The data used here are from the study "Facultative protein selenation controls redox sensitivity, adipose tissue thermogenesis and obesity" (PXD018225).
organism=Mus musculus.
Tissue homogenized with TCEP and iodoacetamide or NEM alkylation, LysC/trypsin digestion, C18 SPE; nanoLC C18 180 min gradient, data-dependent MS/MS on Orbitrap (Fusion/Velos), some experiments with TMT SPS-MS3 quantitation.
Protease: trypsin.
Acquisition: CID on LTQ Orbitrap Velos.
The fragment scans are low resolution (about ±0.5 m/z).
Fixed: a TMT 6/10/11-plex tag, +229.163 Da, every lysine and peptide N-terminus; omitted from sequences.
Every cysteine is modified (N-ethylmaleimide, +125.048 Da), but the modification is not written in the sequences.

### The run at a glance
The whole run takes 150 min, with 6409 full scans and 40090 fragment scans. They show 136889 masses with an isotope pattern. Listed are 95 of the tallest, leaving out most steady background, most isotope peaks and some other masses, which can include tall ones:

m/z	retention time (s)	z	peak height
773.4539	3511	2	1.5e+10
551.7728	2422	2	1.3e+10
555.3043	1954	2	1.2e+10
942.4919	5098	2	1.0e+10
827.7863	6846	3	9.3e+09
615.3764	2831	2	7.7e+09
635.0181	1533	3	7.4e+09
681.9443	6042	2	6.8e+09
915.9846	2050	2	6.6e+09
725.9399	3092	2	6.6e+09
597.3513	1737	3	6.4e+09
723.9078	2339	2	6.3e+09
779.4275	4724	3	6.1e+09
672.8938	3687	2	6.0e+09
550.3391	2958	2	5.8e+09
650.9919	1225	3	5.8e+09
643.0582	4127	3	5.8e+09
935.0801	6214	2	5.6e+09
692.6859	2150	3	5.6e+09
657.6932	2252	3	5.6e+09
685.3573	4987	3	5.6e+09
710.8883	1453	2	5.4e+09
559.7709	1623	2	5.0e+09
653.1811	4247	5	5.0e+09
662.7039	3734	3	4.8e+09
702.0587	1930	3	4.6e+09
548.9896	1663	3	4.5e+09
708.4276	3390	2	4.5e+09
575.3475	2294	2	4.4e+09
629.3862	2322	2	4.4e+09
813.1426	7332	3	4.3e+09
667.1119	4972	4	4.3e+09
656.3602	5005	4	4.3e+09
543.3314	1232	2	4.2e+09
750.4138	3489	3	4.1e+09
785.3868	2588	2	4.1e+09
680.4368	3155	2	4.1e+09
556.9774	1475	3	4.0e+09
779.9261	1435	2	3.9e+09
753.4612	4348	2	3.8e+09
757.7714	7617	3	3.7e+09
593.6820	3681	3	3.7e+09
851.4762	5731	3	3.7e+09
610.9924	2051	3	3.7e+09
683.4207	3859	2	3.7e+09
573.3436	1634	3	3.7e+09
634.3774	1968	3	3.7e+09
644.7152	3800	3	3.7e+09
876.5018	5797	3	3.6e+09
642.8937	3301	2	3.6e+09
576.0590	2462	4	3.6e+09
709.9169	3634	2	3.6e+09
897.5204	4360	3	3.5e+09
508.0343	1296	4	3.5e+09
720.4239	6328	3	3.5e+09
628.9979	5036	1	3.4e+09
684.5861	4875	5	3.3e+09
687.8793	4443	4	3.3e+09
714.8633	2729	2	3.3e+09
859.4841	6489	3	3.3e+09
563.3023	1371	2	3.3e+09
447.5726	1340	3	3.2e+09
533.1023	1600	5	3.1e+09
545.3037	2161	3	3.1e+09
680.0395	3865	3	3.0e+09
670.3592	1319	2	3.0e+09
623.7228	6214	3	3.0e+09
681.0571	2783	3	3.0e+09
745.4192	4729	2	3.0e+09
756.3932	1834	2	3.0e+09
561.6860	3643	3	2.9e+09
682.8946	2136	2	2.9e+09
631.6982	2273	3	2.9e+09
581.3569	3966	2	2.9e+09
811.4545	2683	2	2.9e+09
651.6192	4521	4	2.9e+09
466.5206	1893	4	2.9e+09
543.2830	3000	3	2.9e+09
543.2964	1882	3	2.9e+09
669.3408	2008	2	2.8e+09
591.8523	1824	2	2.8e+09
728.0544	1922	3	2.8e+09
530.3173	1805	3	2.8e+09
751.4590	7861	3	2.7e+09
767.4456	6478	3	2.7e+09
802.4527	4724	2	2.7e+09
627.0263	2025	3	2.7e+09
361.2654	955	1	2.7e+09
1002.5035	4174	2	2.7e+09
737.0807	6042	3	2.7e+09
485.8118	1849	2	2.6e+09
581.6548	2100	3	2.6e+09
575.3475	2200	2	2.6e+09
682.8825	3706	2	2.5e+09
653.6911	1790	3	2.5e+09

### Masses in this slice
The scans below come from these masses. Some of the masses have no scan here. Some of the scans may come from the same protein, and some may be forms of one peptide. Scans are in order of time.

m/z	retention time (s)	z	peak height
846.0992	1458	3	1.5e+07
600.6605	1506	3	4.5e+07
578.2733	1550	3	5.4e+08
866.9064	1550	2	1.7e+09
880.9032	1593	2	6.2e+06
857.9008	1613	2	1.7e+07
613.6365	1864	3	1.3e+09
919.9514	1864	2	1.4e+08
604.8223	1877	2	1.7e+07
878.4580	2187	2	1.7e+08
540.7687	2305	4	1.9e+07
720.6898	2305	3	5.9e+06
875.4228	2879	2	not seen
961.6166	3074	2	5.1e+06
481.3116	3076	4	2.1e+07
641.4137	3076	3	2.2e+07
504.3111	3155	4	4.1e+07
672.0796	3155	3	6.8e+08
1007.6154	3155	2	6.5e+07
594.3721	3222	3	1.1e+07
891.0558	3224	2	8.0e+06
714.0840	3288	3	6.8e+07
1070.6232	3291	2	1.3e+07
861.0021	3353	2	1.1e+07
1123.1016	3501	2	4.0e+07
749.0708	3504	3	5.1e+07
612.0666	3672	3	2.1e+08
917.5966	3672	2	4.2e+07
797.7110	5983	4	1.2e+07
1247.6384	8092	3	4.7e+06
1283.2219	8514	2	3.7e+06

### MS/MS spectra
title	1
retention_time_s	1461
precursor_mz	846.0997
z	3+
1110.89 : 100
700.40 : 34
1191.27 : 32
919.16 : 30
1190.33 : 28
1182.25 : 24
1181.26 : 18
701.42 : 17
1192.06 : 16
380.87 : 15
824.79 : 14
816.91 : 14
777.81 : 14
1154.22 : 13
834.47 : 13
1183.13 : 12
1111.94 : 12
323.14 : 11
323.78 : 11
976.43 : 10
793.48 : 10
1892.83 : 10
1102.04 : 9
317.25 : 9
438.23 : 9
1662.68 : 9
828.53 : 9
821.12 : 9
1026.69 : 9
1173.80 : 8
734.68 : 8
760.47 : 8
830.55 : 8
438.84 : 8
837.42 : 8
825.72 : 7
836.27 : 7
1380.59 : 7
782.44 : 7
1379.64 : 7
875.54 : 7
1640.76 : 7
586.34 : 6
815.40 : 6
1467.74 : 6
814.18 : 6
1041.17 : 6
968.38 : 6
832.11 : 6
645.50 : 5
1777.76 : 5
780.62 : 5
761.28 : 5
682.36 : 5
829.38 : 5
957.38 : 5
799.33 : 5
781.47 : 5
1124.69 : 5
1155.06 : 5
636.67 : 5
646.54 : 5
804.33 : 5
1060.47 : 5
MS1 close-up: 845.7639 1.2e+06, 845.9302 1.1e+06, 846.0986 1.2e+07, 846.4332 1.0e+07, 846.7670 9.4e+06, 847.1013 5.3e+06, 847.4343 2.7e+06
Rank 1: SPATNPVSSSGGGMSDDDKIR
Certainty: confident, 99%
Fragment ions: 317.25 [b1], 323.14 [y3^2+], 380.87 [y4^2+], 438.23 [y5^2+], 586.34 [b4], 636.67 [b12^2+], 645.50 [y3], 682.36 [b5-H2O], 700.40 [b5], 701.42 [b5 13C], 760.47 [y4], 761.28 [y4 13C], 777.81 [y13^2+], 821.12 [y14^2+], 875.54 [y5], 919.16 [y16^2+], 976.43 [y17^2+], 1026.69 [y18^2+], 1060.47 [y7-NH3], 1102.04 [y20-NH3^2+ or y20-H2O^2+], 1110.89 [y20^2+], 1379.64 [y11], 1380.59 [y11 13C], 1640.76 [y14]

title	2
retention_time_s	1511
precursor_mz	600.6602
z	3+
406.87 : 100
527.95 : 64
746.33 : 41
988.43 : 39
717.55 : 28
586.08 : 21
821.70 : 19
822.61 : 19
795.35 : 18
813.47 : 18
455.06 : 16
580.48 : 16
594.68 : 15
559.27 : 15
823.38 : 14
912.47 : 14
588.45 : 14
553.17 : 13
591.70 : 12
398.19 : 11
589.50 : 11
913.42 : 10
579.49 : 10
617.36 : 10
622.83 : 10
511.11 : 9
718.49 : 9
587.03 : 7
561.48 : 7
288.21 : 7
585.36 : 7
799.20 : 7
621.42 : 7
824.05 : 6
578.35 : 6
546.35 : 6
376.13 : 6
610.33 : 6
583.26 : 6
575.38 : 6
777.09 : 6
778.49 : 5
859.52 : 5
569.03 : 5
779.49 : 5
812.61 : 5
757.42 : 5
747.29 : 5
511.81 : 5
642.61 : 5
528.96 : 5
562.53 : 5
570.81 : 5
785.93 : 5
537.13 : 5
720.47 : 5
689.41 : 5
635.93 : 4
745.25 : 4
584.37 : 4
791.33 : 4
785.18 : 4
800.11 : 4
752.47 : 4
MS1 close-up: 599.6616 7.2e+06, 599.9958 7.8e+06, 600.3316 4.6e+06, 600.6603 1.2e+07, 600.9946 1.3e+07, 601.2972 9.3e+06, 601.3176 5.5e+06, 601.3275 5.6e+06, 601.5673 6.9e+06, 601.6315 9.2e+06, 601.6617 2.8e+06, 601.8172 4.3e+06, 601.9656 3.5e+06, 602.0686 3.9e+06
Rank 1: GGTTAELEPRPTWR
Certainty: confident, 99%
Fragment ions: 406.87 [y6^2+], 527.95 [y8^2+], 546.35 [b4], 559.27 [y4], 594.68 [p-H2O^3+], 617.36 [b5], 621.42 [b10^2+], 746.33 [b6], 747.29 [b6 13C], 757.42 [y13^2+], 795.35 [y6-NH3], 813.47 [b13^2+], 859.52 [b7], 988.43 [b8]

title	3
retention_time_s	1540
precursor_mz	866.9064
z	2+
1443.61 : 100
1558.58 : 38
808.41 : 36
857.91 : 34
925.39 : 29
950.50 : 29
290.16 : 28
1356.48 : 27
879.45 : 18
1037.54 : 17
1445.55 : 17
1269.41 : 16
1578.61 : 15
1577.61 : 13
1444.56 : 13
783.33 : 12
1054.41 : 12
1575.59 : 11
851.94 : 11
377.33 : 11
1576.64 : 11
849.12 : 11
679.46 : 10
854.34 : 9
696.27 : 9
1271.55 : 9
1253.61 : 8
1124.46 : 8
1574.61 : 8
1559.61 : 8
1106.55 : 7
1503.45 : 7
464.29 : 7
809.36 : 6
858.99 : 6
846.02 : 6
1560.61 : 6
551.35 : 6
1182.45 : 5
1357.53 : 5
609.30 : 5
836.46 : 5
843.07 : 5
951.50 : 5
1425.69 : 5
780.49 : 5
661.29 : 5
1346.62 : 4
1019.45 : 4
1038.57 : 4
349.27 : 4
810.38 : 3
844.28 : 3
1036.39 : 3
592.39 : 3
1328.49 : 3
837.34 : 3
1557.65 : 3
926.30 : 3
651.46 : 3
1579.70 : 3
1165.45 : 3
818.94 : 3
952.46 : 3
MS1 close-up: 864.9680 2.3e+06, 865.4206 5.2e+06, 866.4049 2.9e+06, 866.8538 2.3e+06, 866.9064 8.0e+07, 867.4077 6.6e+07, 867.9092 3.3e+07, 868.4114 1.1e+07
Rank 1: FSSQEAASSFGDDR
Certainty: confident, 99%
Fragment ions: 290.16 [y2], 349.27 [a1], 377.33 [b1], 464.29 [b2], 551.35 [b3], 609.30 [y5], 651.46 [a4], 661.29 [b4-H2O], 679.46 [b4], 696.27 [y6], 780.49 [a5], 783.33 [y7], 808.41 [b5], 809.36 [b5 13C], 836.46 [y8-H2O], 854.34 [y8], 857.91 [p-H2O^2+], 879.45 [b6], 925.39 [y9], 926.30 [y9 13C], 950.50 [b7], 951.50 [b7 13C], 1019.45 [b8-H2O], 1036.39 [y10-H2O], 1037.54 [b8], 1038.57 [b8 13C], 1054.41 [y10], 1106.55 [b9-H2O], 1124.46 [b9], 1165.45 [y11-NH3], 1182.45 [y11], 1253.61 [b10-H2O], 1269.41 [y12], 1271.55 [b10], 1328.49 [b11], 1356.48 [y13], 1357.53 [y13 13C], 1425.69 [b12-H2O], 1443.61 [b12], 1444.56 [b12 13C], 1558.58 [b13], 1559.61 [b13 13C]

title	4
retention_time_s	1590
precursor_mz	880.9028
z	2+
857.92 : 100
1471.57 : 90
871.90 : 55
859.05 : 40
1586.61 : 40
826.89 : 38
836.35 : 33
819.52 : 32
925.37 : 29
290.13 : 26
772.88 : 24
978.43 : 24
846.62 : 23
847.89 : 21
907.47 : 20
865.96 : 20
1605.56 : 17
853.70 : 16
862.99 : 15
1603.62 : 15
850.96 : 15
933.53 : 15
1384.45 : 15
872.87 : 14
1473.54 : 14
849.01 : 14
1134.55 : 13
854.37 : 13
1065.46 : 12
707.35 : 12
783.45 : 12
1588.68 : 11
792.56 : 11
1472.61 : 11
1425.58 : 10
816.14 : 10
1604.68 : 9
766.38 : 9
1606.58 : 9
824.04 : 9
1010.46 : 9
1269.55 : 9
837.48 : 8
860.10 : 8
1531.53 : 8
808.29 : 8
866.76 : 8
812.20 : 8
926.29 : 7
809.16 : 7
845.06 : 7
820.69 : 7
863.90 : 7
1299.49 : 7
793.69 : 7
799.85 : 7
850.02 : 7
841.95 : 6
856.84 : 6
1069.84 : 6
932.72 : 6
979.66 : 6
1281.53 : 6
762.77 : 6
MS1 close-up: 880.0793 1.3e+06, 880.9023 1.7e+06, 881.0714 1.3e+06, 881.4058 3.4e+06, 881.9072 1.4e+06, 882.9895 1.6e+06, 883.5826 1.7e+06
Against scan 3, the neutral mass is about 27.99 Da heavier. Recurring here: scan 3's y2, y8, y9 and y12. Shifted by that mass: scan 3's b4 to 707.35, b5 to 836.35, b6 to 907.47, b7 to 978.43, b8 to 1065.46.
Rank 1: FS[+27.9949]SQEAASSFGDDR
Certainty: leaning, 80%
Close rivals: FSS[+27.9949]QEAASSFGDDR (doubtful, 10%)
Same sequence; the site is what is uncertain.
Fragment ions for the leading candidate: 290.13 [y2], 707.35 [b4], 808.29 [a5], 836.35 [b5], 837.48 [b5 13C], 854.37 [y8], 871.90 [p-H2O^2+], 907.47 [b6], 925.37 [y9], 926.29 [y9 13C], 978.43 [b7], 1065.46 [b8], 1134.55 [b9-H2O], 1269.55 [y12], 1281.53 [b10-H2O], 1299.49 [b10], 1384.45 [y13], 1471.57 [b12], 1472.61 [b12 13C], 1586.61 [b13]

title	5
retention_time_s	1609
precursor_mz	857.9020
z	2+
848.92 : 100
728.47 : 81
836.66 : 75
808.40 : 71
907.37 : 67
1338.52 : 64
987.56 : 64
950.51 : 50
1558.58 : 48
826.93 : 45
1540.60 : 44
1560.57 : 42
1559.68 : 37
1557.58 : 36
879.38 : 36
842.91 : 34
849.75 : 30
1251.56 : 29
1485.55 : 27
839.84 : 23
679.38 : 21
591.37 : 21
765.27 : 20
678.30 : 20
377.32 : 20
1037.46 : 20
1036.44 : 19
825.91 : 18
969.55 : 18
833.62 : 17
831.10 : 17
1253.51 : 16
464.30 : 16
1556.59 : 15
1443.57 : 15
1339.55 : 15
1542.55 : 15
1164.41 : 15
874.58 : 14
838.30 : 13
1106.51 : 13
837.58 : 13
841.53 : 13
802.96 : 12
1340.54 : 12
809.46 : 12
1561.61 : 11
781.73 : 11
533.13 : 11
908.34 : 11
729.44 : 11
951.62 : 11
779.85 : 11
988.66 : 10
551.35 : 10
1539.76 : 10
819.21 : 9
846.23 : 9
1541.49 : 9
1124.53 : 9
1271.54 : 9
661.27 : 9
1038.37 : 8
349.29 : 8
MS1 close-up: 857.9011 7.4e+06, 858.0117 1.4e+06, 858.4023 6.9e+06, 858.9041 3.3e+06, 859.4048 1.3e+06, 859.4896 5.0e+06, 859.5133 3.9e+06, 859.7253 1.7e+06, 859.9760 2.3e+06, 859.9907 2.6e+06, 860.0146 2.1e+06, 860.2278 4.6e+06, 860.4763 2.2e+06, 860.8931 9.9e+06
Against scan 3, this peptide measures about 18.01 Da lighter. Recurring here: scan 3's b4, b5, b6, b7, b8, b9, b10 and b12. Shifted by that mass: scan 3's b13 to 1540.60, y5 to 591.37, y6 to 678.30, y7 to 765.27, y8 to 836.66.
Rank 1: FSSQEAASSFGDD[-18.0106]R
Certainty: leaning, 80%
Close rivals: FSSQEAASSFGD[-18.0106]DR (doubtful, 5%)
Same sequence; the site is what is uncertain.
Fragment ions for the leading candidate: 349.29 [a1], 377.32 [b1], 464.30 [b2], 533.13 [b3-H2O], 551.35 [b3], 591.37 [y5], 661.27 [b4-H2O or y6-NH3], 678.30 [y6], 679.38 [b4], 765.27 [y7], 808.40 [b5], 809.46 [b5 13C], 836.66 [y8], 837.58 [y8 13C], 848.92 [p-H2O^2+], 879.38 [b6], 907.37 [y9], 908.34 [y9 13C], 950.51 [b7], 951.62 [b7 13C], 1036.44 [y10], 1037.46 [b8], 1038.37 [b8 13C], 1106.51 [b9-H2O], 1124.53 [b9], 1164.41 [y11], 1251.56 [y12], 1253.51 [b10-H2O], 1271.54 [b10], 1338.52 [y13], 1339.55 [y13 13C], 1443.57 [b12], 1540.60 [b13], 1541.49 [b13 13C]

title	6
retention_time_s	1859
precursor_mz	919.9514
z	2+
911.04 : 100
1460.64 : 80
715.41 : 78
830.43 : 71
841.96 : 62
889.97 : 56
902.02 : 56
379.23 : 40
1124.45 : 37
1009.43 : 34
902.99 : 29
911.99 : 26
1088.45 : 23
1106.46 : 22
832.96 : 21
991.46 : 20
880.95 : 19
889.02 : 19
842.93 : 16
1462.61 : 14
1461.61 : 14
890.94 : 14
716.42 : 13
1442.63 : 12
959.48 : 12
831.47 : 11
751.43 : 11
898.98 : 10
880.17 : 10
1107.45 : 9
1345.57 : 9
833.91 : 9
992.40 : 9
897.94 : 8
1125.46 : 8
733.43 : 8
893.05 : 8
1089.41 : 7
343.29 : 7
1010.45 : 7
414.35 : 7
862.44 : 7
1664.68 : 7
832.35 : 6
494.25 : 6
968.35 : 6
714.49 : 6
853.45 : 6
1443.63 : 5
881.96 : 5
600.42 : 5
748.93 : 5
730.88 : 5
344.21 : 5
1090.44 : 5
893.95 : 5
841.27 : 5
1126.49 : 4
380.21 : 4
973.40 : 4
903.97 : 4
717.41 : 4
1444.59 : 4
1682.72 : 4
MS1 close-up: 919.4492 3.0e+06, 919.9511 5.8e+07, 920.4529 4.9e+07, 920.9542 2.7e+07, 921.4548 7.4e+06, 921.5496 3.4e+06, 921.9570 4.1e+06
Rank 1: IAWDDEETRDGFR
Certainty: confident, 99%
Fragment ions: 343.29 [b1], 379.23 [y3], 380.21 [y3 13C], 414.35 [b2], 494.25 [y4], 600.42 [b3], 715.41 [b4], 716.42 [b4 13C], 730.88 [b10^2+], 733.43 [y6-H2O], 748.93 [y12^2+], 751.43 [y6], 830.43 [b5], 831.47 [b5 13C], 832.96 [b12^2+], 862.44 [y7-H2O], 911.04 [p-H2O^2+], 959.48 [b6], 991.46 [y8-H2O], 1009.43 [y8], 1010.45 [y8 13C], 1088.45 [b7], 1089.41 [b7 13C], 1106.46 [y9-H2O], 1124.45 [y9], 1125.46 [y9 13C], 1345.57 [b9], 1442.63 [b10-H2O], 1460.64 [b10], 1461.61 [b10 13C], 1664.68 [b12]

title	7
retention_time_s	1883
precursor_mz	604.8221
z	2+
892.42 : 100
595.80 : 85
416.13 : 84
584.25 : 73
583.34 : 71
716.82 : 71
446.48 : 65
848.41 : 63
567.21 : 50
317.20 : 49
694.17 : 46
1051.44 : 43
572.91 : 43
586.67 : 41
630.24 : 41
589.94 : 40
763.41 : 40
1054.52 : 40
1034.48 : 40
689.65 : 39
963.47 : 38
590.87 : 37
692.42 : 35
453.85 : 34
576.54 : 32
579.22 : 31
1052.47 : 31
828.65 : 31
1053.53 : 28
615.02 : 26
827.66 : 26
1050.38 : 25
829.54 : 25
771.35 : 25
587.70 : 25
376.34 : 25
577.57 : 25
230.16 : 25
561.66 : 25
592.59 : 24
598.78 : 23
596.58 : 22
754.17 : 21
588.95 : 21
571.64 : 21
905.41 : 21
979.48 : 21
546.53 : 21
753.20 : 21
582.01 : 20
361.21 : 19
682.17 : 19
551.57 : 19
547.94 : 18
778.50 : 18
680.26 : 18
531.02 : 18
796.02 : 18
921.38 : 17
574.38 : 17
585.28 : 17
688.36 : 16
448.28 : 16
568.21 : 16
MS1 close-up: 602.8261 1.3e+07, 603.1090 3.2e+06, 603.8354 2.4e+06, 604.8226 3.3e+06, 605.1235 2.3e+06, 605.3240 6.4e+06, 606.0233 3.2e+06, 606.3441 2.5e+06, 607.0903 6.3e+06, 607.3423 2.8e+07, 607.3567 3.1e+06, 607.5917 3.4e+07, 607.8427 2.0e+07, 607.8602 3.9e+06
Rank 1: MSMLAEAAR
Certainty: confident, 99%
Fragment ions: 317.20 [y3], 361.21 [b1], 448.28 [b2], 579.22 [b3], 595.80 [p-H2O^2+], 630.24 [y6], 692.42 [b4], 763.41 [b5], 848.41 [y8], 892.42 [b6], 963.47 [b7], 1034.48 [b8]

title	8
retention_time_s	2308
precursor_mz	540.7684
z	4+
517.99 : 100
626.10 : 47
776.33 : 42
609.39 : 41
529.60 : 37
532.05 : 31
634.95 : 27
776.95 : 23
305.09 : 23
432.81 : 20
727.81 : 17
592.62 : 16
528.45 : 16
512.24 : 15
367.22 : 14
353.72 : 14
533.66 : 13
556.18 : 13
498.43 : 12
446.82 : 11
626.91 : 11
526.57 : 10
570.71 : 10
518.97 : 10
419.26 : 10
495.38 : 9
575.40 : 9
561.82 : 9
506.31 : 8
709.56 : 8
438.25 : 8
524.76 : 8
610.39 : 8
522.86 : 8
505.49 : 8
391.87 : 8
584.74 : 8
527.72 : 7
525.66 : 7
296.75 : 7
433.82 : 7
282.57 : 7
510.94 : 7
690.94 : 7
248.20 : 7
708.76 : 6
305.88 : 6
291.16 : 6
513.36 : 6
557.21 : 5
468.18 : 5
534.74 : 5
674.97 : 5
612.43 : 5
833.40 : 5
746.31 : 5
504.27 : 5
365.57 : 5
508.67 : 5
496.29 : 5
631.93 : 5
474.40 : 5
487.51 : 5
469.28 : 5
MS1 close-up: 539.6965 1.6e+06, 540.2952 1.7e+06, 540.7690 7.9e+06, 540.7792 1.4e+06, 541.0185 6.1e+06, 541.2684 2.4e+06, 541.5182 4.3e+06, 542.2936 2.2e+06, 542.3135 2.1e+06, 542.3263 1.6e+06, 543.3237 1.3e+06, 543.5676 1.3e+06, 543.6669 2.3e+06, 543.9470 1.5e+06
Rank 1: HQNPWQECNLHLMR
Certainty: confident, 99%
Fragment ions: 305.09 [b3^2+], 353.72 [b4^2+], 367.22 [b1], 419.26 [y3], 446.82 [b5^2+], 495.38 [b2], 506.31 [y7^2+], 517.99 [y11^3+], 556.18 [y4 or y12^3+], 570.71 [y8^2+], 575.40 [b7^2+], 609.39 [b3], 610.39 [b3 13C], 634.95 [y9^2+], 727.81 [y10^2+], 746.31 [b9^2+], 776.33 [y11^2+], 833.40 [y12^2+]

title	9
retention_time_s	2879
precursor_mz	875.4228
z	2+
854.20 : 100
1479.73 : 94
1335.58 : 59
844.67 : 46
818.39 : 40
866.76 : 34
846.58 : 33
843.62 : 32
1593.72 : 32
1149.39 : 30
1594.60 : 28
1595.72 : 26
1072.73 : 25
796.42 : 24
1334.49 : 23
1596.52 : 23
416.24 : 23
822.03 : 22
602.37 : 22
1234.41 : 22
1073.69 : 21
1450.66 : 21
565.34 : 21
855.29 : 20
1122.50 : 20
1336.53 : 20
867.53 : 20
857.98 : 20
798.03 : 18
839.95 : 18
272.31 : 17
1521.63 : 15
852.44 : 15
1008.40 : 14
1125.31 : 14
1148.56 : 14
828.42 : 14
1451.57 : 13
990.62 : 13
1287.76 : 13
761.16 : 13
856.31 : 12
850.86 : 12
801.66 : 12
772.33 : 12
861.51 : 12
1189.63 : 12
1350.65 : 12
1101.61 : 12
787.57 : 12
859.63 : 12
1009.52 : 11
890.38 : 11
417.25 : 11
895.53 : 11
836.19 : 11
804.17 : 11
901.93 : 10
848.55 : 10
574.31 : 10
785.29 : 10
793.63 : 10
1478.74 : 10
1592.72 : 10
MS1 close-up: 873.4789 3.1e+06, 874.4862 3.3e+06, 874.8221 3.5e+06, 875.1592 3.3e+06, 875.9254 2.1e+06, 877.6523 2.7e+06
Rank 1: ADGESTAFLCEPR
Certainty: fairly confident, 90%
Fragment ions: 272.31 [y2], 416.24 [b2], 574.31 [a4], 602.37 [b4], 772.33 [b6-H2O], 861.51 [b7], 866.76 [p-H2O^2+], 990.62 [b8-H2O], 1008.40 [b8], 1009.52 [b8 13C], 1148.56 [y9], 1334.49 [y11], 1478.74 [b11]

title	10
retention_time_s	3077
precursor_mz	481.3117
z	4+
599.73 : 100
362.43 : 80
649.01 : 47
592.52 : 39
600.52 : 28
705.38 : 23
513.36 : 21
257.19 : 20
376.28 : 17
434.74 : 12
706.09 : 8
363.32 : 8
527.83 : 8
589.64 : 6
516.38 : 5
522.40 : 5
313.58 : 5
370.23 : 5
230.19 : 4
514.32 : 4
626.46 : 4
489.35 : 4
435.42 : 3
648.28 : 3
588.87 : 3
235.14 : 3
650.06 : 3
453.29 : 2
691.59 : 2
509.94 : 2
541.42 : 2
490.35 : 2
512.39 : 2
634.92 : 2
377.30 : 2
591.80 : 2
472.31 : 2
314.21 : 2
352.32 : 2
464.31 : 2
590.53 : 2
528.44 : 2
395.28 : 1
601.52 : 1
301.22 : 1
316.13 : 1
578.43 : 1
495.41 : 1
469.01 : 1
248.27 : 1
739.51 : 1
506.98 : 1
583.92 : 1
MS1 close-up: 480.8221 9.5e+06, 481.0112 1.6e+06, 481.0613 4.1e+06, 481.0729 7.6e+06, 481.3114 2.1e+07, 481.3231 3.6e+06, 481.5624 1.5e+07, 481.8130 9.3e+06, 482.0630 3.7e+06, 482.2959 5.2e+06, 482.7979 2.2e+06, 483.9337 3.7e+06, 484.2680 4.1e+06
Rank 1: APLKWELIHK
Certainty: confident, 99%
Fragment ions: 257.19 [y2^2+], 376.28 [y1], 377.30 [y1 13C], 434.74 [y5^2+ or b4^2+], 513.36 [y2], 514.32 [y2 13C], 592.52 [b6^2+], 626.46 [y3], 649.01 [b7^2+], 705.38 [b8^2+]

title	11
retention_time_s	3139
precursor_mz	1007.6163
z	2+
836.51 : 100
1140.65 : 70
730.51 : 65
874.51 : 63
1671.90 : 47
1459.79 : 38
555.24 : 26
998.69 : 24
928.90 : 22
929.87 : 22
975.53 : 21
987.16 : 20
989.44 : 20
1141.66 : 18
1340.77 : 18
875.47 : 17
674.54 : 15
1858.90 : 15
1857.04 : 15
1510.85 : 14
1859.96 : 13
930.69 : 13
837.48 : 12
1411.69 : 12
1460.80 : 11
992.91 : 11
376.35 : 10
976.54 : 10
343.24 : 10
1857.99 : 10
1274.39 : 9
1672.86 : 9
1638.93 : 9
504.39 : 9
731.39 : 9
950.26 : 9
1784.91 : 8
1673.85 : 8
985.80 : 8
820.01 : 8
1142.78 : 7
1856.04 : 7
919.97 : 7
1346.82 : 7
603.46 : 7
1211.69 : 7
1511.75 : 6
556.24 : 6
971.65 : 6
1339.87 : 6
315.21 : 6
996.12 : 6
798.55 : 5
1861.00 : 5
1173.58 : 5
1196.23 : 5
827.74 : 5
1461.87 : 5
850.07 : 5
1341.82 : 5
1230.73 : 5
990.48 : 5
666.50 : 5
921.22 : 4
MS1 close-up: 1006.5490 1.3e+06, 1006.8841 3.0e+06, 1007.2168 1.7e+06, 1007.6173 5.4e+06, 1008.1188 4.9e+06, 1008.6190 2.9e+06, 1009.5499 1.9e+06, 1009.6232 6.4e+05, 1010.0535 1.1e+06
Rank 1: LPDLKDAEAVQK
Certainty: confident, 99%
Fragment ions: 315.21 [a1], 343.24 [b1], 376.35 [y1], 504.39 [y2], 555.24 [b3], 556.24 [b3 13C], 603.46 [y3], 730.51 [y9^2+], 820.01 [b11^2+], 836.51 [y11^2+], 874.51 [y6], 875.47 [y6 13C], 989.44 [y7], 990.48 [y7 13C], 998.69 [p-H2O^2+], 1140.65 [b6], 1141.66 [b6 13C], 1211.69 [b7], 1340.77 [b8], 1341.82 [b8 13C], 1346.82 [y8], 1411.69 [b9], 1459.79 [y9], 1460.80 [y9 13C], 1510.85 [b10], 1511.75 [b10 13C], 1638.93 [b11], 1671.90 [y11], 1672.86 [y11 13C]

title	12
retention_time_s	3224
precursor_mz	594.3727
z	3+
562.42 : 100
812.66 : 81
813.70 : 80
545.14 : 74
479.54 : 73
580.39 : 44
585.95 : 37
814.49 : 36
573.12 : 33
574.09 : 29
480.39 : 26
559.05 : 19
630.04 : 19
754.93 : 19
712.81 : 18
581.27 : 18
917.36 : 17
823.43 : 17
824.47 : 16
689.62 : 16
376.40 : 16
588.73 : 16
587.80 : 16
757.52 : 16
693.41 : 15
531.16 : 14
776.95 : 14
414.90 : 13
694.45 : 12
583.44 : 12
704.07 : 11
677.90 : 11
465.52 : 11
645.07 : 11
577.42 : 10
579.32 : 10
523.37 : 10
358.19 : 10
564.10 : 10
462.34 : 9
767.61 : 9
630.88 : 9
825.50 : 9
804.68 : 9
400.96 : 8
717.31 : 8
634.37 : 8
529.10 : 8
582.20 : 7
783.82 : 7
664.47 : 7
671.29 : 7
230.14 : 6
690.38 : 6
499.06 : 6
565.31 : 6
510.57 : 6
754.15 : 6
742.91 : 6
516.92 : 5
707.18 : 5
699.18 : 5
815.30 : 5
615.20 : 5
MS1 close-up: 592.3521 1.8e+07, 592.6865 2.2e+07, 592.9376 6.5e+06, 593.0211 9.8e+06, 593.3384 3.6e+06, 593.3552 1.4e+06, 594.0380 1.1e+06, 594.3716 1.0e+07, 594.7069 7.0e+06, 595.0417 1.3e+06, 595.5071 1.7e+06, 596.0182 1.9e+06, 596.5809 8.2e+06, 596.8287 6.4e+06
Rank 1: QKLEMIGFK
Certainty: confident, 99%
Fragment ions: 376.40 [y1], 414.90 [b3^2+], 479.54 [b4^2+], 523.37 [y2], 545.14 [b5^2+], 562.42 [y3-H2O], 580.39 [y3], 581.27 [y3 13C], 588.73 [p-H2O^3+], 630.04 [b7^2+], 693.41 [y4], 712.81 [y8^2+]

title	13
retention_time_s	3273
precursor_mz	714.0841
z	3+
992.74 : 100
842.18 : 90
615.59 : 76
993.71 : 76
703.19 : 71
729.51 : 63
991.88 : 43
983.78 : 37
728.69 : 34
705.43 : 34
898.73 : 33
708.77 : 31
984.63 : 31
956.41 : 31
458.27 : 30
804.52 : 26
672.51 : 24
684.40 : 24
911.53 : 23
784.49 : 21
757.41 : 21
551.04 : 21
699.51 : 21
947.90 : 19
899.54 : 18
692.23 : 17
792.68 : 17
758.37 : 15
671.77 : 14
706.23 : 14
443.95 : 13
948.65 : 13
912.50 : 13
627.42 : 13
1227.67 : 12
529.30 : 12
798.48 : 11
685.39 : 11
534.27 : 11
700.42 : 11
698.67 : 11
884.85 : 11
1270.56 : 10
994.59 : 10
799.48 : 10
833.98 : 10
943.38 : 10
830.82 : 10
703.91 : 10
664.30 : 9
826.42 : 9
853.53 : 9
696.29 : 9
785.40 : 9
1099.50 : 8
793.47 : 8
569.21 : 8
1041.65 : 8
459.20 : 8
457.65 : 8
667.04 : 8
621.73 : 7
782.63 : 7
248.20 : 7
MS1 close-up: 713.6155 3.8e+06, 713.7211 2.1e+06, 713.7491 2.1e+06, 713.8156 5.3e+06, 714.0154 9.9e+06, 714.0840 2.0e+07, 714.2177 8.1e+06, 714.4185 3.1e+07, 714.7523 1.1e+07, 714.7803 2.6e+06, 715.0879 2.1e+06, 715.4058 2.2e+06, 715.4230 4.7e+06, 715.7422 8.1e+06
Rank 1: NNVKWELNPEIVAR
Certainty: confident, 99%
Fragment ions: 457.65 [b4^2+], 458.27 [y4 or b2], 529.30 [a3], 551.04 [b5^2+], 615.59 [b6^2+], 671.77 [b7^2+], 684.40 [y6], 685.39 [y6 13C], 728.69 [b8^2+], 792.68 [y11^2+], 798.48 [y7], 842.18 [y12^2+ or b10^2+], 898.73 [b11^2+], 911.53 [y8], 912.50 [y8 13C], 947.90 [b12^2+], 983.78 [b13^2+]

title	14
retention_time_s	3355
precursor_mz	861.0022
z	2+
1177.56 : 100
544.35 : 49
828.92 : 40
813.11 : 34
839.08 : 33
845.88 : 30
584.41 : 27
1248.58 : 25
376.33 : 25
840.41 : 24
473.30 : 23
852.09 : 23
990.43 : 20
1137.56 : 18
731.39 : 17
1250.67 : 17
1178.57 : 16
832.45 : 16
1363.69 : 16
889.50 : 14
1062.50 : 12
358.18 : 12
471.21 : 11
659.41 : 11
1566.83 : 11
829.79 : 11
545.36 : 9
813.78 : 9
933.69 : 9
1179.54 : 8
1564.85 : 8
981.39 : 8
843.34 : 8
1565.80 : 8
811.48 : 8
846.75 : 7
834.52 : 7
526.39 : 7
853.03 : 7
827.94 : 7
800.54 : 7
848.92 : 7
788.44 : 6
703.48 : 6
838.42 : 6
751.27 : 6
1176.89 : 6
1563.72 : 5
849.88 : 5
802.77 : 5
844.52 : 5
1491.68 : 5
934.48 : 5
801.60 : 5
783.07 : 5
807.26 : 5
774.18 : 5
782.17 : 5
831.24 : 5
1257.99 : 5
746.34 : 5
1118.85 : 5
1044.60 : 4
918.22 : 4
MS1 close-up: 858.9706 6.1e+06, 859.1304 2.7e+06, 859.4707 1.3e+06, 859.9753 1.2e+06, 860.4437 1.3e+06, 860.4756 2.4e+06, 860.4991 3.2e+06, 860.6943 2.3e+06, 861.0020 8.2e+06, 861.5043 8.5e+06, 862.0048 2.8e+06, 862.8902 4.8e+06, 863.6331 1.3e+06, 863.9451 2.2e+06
Rank 1: QLLFTTEDAPK
Certainty: confident, 99%
Fragment ions: 358.18 [b1], 376.33 [y1], 471.21 [b2], 473.30 [y2], 526.39 [y3-H2O], 544.35 [y3], 545.36 [y3 13C], 584.41 [b3], 659.41 [y4], 703.48 [a4], 731.39 [b4], 788.44 [y5], 832.45 [b5], 852.09 [p-H2O^2+], 889.50 [y6], 990.43 [y7], 1044.60 [b7-H2O], 1062.50 [b7], 1137.56 [y8], 1177.56 [b8], 1178.57 [b8 13C], 1248.58 [b9], 1250.67 [y9], 1363.69 [y10]

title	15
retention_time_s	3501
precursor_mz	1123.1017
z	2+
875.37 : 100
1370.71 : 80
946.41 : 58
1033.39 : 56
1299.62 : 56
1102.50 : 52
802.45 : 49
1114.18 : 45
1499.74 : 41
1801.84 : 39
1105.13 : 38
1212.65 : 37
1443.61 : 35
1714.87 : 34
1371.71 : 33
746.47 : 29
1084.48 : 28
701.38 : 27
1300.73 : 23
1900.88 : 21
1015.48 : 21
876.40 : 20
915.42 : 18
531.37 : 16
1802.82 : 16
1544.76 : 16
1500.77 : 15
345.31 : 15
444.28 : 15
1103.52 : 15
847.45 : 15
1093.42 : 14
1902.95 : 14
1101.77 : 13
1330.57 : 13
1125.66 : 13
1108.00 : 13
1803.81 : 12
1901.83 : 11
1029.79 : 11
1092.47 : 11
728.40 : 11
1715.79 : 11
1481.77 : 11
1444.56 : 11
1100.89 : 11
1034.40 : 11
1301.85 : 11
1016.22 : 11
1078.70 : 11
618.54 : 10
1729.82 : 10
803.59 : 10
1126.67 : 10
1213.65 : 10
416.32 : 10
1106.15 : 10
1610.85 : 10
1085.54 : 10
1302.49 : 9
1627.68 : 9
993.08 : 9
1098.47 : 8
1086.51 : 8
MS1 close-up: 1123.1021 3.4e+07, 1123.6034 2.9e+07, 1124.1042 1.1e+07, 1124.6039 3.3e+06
Rank 1: DVSSQEASSPLLTGQVLER
Certainty: confident, 99%
Fragment ions: 416.32 [a2], 444.28 [b2], 531.37 [b3], 701.38 [y6], 728.40 [b5-H2O], 746.47 [b5], 802.45 [y7], 803.59 [y7 13C], 847.45 [a6], 875.37 [b6], 876.40 [b6 13C], 915.42 [y8], 946.41 [b7], 1015.48 [b8-H2O], 1033.39 [b8], 1034.40 [b8 13C], 1092.47 [a9], 1102.50 [b9-H2O], 1103.52 [b9-H2O 13C], 1114.18 [p-H2O^2+], 1125.66 [y10], 1126.67 [y10 13C], 1212.65 [y11], 1213.65 [y11 13C], 1299.62 [y12], 1300.73 [y12 13C], 1330.57 [b11], 1370.71 [y13], 1371.71 [y13 13C], 1443.61 [b12], 1444.56 [b12 13C], 1481.77 [y14-H2O], 1499.74 [y14], 1500.77 [y14 13C], 1544.76 [b13], 1610.85 [y15-NH3], 1627.68 [y15], 1714.87 [y16], 1715.79 [y16 13C], 1729.82 [b15], 1801.84 [y17], 1802.82 [y17 13C], 1900.88 [y18], 1901.83 [y18 13C]

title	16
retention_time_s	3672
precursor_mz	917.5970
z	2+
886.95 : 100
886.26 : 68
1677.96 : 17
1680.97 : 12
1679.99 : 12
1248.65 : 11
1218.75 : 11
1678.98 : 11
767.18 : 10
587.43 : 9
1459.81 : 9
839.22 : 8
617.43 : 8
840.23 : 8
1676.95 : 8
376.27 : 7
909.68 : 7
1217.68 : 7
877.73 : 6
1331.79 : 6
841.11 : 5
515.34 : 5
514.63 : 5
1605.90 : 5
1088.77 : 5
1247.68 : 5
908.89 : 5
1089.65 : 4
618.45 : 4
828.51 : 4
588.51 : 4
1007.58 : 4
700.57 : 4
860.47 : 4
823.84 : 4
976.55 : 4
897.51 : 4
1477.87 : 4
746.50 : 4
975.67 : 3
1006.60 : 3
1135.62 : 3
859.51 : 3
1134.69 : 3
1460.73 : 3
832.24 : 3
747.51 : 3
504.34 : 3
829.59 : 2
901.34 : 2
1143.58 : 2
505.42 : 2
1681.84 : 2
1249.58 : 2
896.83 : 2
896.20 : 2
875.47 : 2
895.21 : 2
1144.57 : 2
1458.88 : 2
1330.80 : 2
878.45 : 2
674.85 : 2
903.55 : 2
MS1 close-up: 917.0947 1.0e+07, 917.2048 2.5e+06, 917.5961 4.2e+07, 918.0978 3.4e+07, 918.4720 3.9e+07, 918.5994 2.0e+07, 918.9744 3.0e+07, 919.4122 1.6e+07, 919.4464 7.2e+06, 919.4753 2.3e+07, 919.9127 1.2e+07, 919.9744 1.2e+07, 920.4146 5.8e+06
Rank 1: KLQFLELQK
Certainty: fairly confident, 90%
Fragment ions: 376.27 [y1], 504.34 [y2], 587.43 [b1], 588.51 [b1 13C], 617.43 [y3], 618.45 [y3 13C], 700.57 [b2], 746.50 [y4], 828.51 [b3], 829.59 [b3 13C], 859.51 [y5], 975.67 [b4], 1006.60 [y6], 1088.77 [b5], 1134.69 [y7], 1217.68 [b6], 1247.68 [y8], 1330.80 [b7], 1458.88 [b8]

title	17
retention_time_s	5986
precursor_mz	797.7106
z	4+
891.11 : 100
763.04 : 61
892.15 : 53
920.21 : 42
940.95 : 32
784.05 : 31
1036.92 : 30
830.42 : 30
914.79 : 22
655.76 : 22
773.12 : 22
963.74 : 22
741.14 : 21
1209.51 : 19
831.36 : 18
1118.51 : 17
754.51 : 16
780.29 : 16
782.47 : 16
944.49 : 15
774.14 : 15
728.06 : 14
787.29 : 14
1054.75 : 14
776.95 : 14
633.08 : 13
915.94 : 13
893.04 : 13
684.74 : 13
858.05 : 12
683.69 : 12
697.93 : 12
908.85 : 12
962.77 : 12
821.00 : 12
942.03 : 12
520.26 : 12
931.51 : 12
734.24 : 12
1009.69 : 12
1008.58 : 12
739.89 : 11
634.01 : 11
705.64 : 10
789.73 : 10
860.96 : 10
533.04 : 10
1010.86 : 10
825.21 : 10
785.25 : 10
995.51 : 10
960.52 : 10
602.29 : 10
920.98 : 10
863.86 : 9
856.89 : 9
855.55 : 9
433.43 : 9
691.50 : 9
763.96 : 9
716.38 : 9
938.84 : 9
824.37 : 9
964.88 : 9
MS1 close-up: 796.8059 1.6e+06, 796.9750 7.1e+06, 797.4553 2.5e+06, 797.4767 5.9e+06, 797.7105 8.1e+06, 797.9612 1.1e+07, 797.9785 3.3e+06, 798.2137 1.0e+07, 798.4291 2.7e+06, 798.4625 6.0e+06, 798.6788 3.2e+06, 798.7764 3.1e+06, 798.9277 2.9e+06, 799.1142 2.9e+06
Rank 1: SQSAINTWFTDLAGTKPLTHLAK
Certainty: fairly confident, 90%
Fragment ions: 716.38 [b5], 741.14 [b11^2+], 830.42 [b6], 831.36 [b6 13C], 931.51 [b7], 962.77 [y14^2+], 1008.58 [y7]

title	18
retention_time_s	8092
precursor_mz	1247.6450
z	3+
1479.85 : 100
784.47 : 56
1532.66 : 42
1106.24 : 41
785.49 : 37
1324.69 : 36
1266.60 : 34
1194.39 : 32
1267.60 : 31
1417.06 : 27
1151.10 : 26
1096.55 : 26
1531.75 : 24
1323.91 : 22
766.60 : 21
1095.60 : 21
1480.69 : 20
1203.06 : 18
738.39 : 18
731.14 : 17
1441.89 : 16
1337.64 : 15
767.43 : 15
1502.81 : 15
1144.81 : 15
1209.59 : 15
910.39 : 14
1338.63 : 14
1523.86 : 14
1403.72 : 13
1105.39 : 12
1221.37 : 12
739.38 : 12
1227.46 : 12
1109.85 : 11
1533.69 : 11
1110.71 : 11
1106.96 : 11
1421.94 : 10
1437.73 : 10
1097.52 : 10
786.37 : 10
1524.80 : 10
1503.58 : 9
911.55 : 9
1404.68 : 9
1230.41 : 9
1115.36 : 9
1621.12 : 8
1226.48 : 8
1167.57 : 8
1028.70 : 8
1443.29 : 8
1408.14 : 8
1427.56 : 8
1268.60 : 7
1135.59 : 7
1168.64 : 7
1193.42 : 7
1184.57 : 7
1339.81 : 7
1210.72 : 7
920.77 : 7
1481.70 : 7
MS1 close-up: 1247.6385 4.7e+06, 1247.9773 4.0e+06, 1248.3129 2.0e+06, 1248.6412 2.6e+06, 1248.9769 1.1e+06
Rank 1: FFVDGDWAVHGAPPESLYSVAGNPVDPLAQVTR
Certainty: fairly confident, 90%
Fragment ions: 731.14 [b11^2+], 738.39 [b4], 766.60 [b12^2+], 784.47 [y7], 910.39 [b6], 911.55 [b6 13C], 1095.60 [y10], 1096.55 [b7], 1097.52 [b7 13C], 1109.85 [b18^2+], 1167.57 [b8], 1168.64 [b8 13C], 1203.06 [b20^2+], 1209.59 [y11], 1210.72 [y11 13C], 1323.91 [b23^2+], 1337.64 [y13], 1338.63 [y13 13C], 1403.72 [b10], 1404.68 [b10 13C], 1421.94 [b25^2+], 1523.86 [y15], 1524.80 [y15 13C], 1531.75 [b12]

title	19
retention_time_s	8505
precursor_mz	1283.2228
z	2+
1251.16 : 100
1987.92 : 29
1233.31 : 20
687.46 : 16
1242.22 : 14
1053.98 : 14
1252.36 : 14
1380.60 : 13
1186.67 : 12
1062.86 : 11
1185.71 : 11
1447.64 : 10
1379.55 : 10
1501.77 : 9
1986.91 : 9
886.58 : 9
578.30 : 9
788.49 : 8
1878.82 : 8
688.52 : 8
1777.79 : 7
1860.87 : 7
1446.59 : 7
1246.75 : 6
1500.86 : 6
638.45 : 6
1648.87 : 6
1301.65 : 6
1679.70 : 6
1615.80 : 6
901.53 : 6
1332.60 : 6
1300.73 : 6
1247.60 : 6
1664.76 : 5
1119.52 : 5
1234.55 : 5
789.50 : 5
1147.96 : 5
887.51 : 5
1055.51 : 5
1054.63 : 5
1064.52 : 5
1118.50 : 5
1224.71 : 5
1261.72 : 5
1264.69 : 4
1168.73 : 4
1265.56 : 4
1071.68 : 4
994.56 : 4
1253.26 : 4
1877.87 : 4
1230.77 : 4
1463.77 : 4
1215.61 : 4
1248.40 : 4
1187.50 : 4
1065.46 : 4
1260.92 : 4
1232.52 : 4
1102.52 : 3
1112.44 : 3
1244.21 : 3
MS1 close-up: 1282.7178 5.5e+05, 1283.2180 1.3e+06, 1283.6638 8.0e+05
Rank 1: no reliable match

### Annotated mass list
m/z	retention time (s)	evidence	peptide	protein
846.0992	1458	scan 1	SPATNPVSSSGGGMSDDDKIR	Cog2
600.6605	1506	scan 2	GGTTAELEPRPTWR	Srebf1
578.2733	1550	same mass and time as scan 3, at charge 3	FSSQEAASSFGDDR	Pcca
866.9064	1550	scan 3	FSSQEAASSFGDDR	Pcca
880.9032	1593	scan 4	FS[+27.9949]SQEAASSFGDDR (site uncertain)	Pcca
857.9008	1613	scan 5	FSSQEAASSFGDD[-18.0106]R (site uncertain)	Pcca
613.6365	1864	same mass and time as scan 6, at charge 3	IAWDDEETRDGFR	Pcca
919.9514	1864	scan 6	IAWDDEETRDGFR	Pcca
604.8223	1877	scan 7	MSMLAEAAR	Srebf1
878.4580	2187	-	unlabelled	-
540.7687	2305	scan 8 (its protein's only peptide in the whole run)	HQNPWQECNLHLMR	Lipt1 (rests on one peptide)
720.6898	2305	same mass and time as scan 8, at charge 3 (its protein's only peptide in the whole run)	HQNPWQECNLHLMR	Lipt1 (rests on one peptide)
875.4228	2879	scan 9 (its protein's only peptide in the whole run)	ADGESTAFLCEPR	Tanc1 (rests on one peptide)
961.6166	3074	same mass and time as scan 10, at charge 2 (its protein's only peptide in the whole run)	APLKWELIHK	Mettl15 (rests on one peptide)
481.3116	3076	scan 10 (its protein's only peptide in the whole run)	APLKWELIHK	Mettl15 (rests on one peptide)
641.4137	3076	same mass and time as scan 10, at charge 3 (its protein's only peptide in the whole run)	APLKWELIHK	Mettl15 (rests on one peptide)
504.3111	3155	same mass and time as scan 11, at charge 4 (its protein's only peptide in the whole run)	LPDLKDAEAVQK	Tomm20 (rests on one peptide)
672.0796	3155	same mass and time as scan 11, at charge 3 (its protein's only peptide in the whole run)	LPDLKDAEAVQK	Tomm20 (rests on one peptide)
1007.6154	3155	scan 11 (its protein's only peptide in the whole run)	LPDLKDAEAVQK	Tomm20 (rests on one peptide)
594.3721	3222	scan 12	QKLEMIGFK	Cog2
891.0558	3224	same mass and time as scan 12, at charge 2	QKLEMIGFK	Cog2
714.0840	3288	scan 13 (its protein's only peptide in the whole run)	NNVKWELNPEIVAR	Mrpl9 (rests on one peptide)
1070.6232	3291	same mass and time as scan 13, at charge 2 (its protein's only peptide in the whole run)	NNVKWELNPEIVAR	Mrpl9 (rests on one peptide)
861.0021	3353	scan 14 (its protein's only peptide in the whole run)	QLLFTTEDAPK	Sfxn4 (rests on one peptide)
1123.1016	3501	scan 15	DVSSQEASSPLLTGQVLER	Cog2
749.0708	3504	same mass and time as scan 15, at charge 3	DVSSQEASSPLLTGQVLER	Cog2
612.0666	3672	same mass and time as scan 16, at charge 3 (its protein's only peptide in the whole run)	KLQFLELQK	Rint1 (rests on one peptide)
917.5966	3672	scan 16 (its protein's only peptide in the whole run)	KLQFLELQK	Rint1 (rests on one peptide)
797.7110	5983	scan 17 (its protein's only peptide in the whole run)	SQSAINTWFTDLAGTKPLTHLAK	Med12 (rests on one peptide)
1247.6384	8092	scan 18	FFVDGDWAVHGAPPESLYSVAGNPVDPLAQVTR	Srebf1
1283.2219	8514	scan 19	unlabelled	-

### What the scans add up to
- Scans 1, 12 and 15: 3 peptides of Conserved oligomeric Golgi complex subunit 2 (Cog2, Q921L5). These scans cover residues 154-172, 528-536 and 665-685 of its 731 residues.
- Scans 2, 7 and 18: 3 peptides of Sterol regulatory element-binding protein 1 (Srebf1, Q9WTN3). These scans cover residues 760-792, 1058-1071 and 1096-1104 of its 1134 residues.
- Scans 3, 4, 5 and 6: 2 peptides of Propionyl-CoA carboxylase alpha chain, mitochondrial (Pcca, Q91ZA3). These scans cover residues 227-253 of its 724 residues.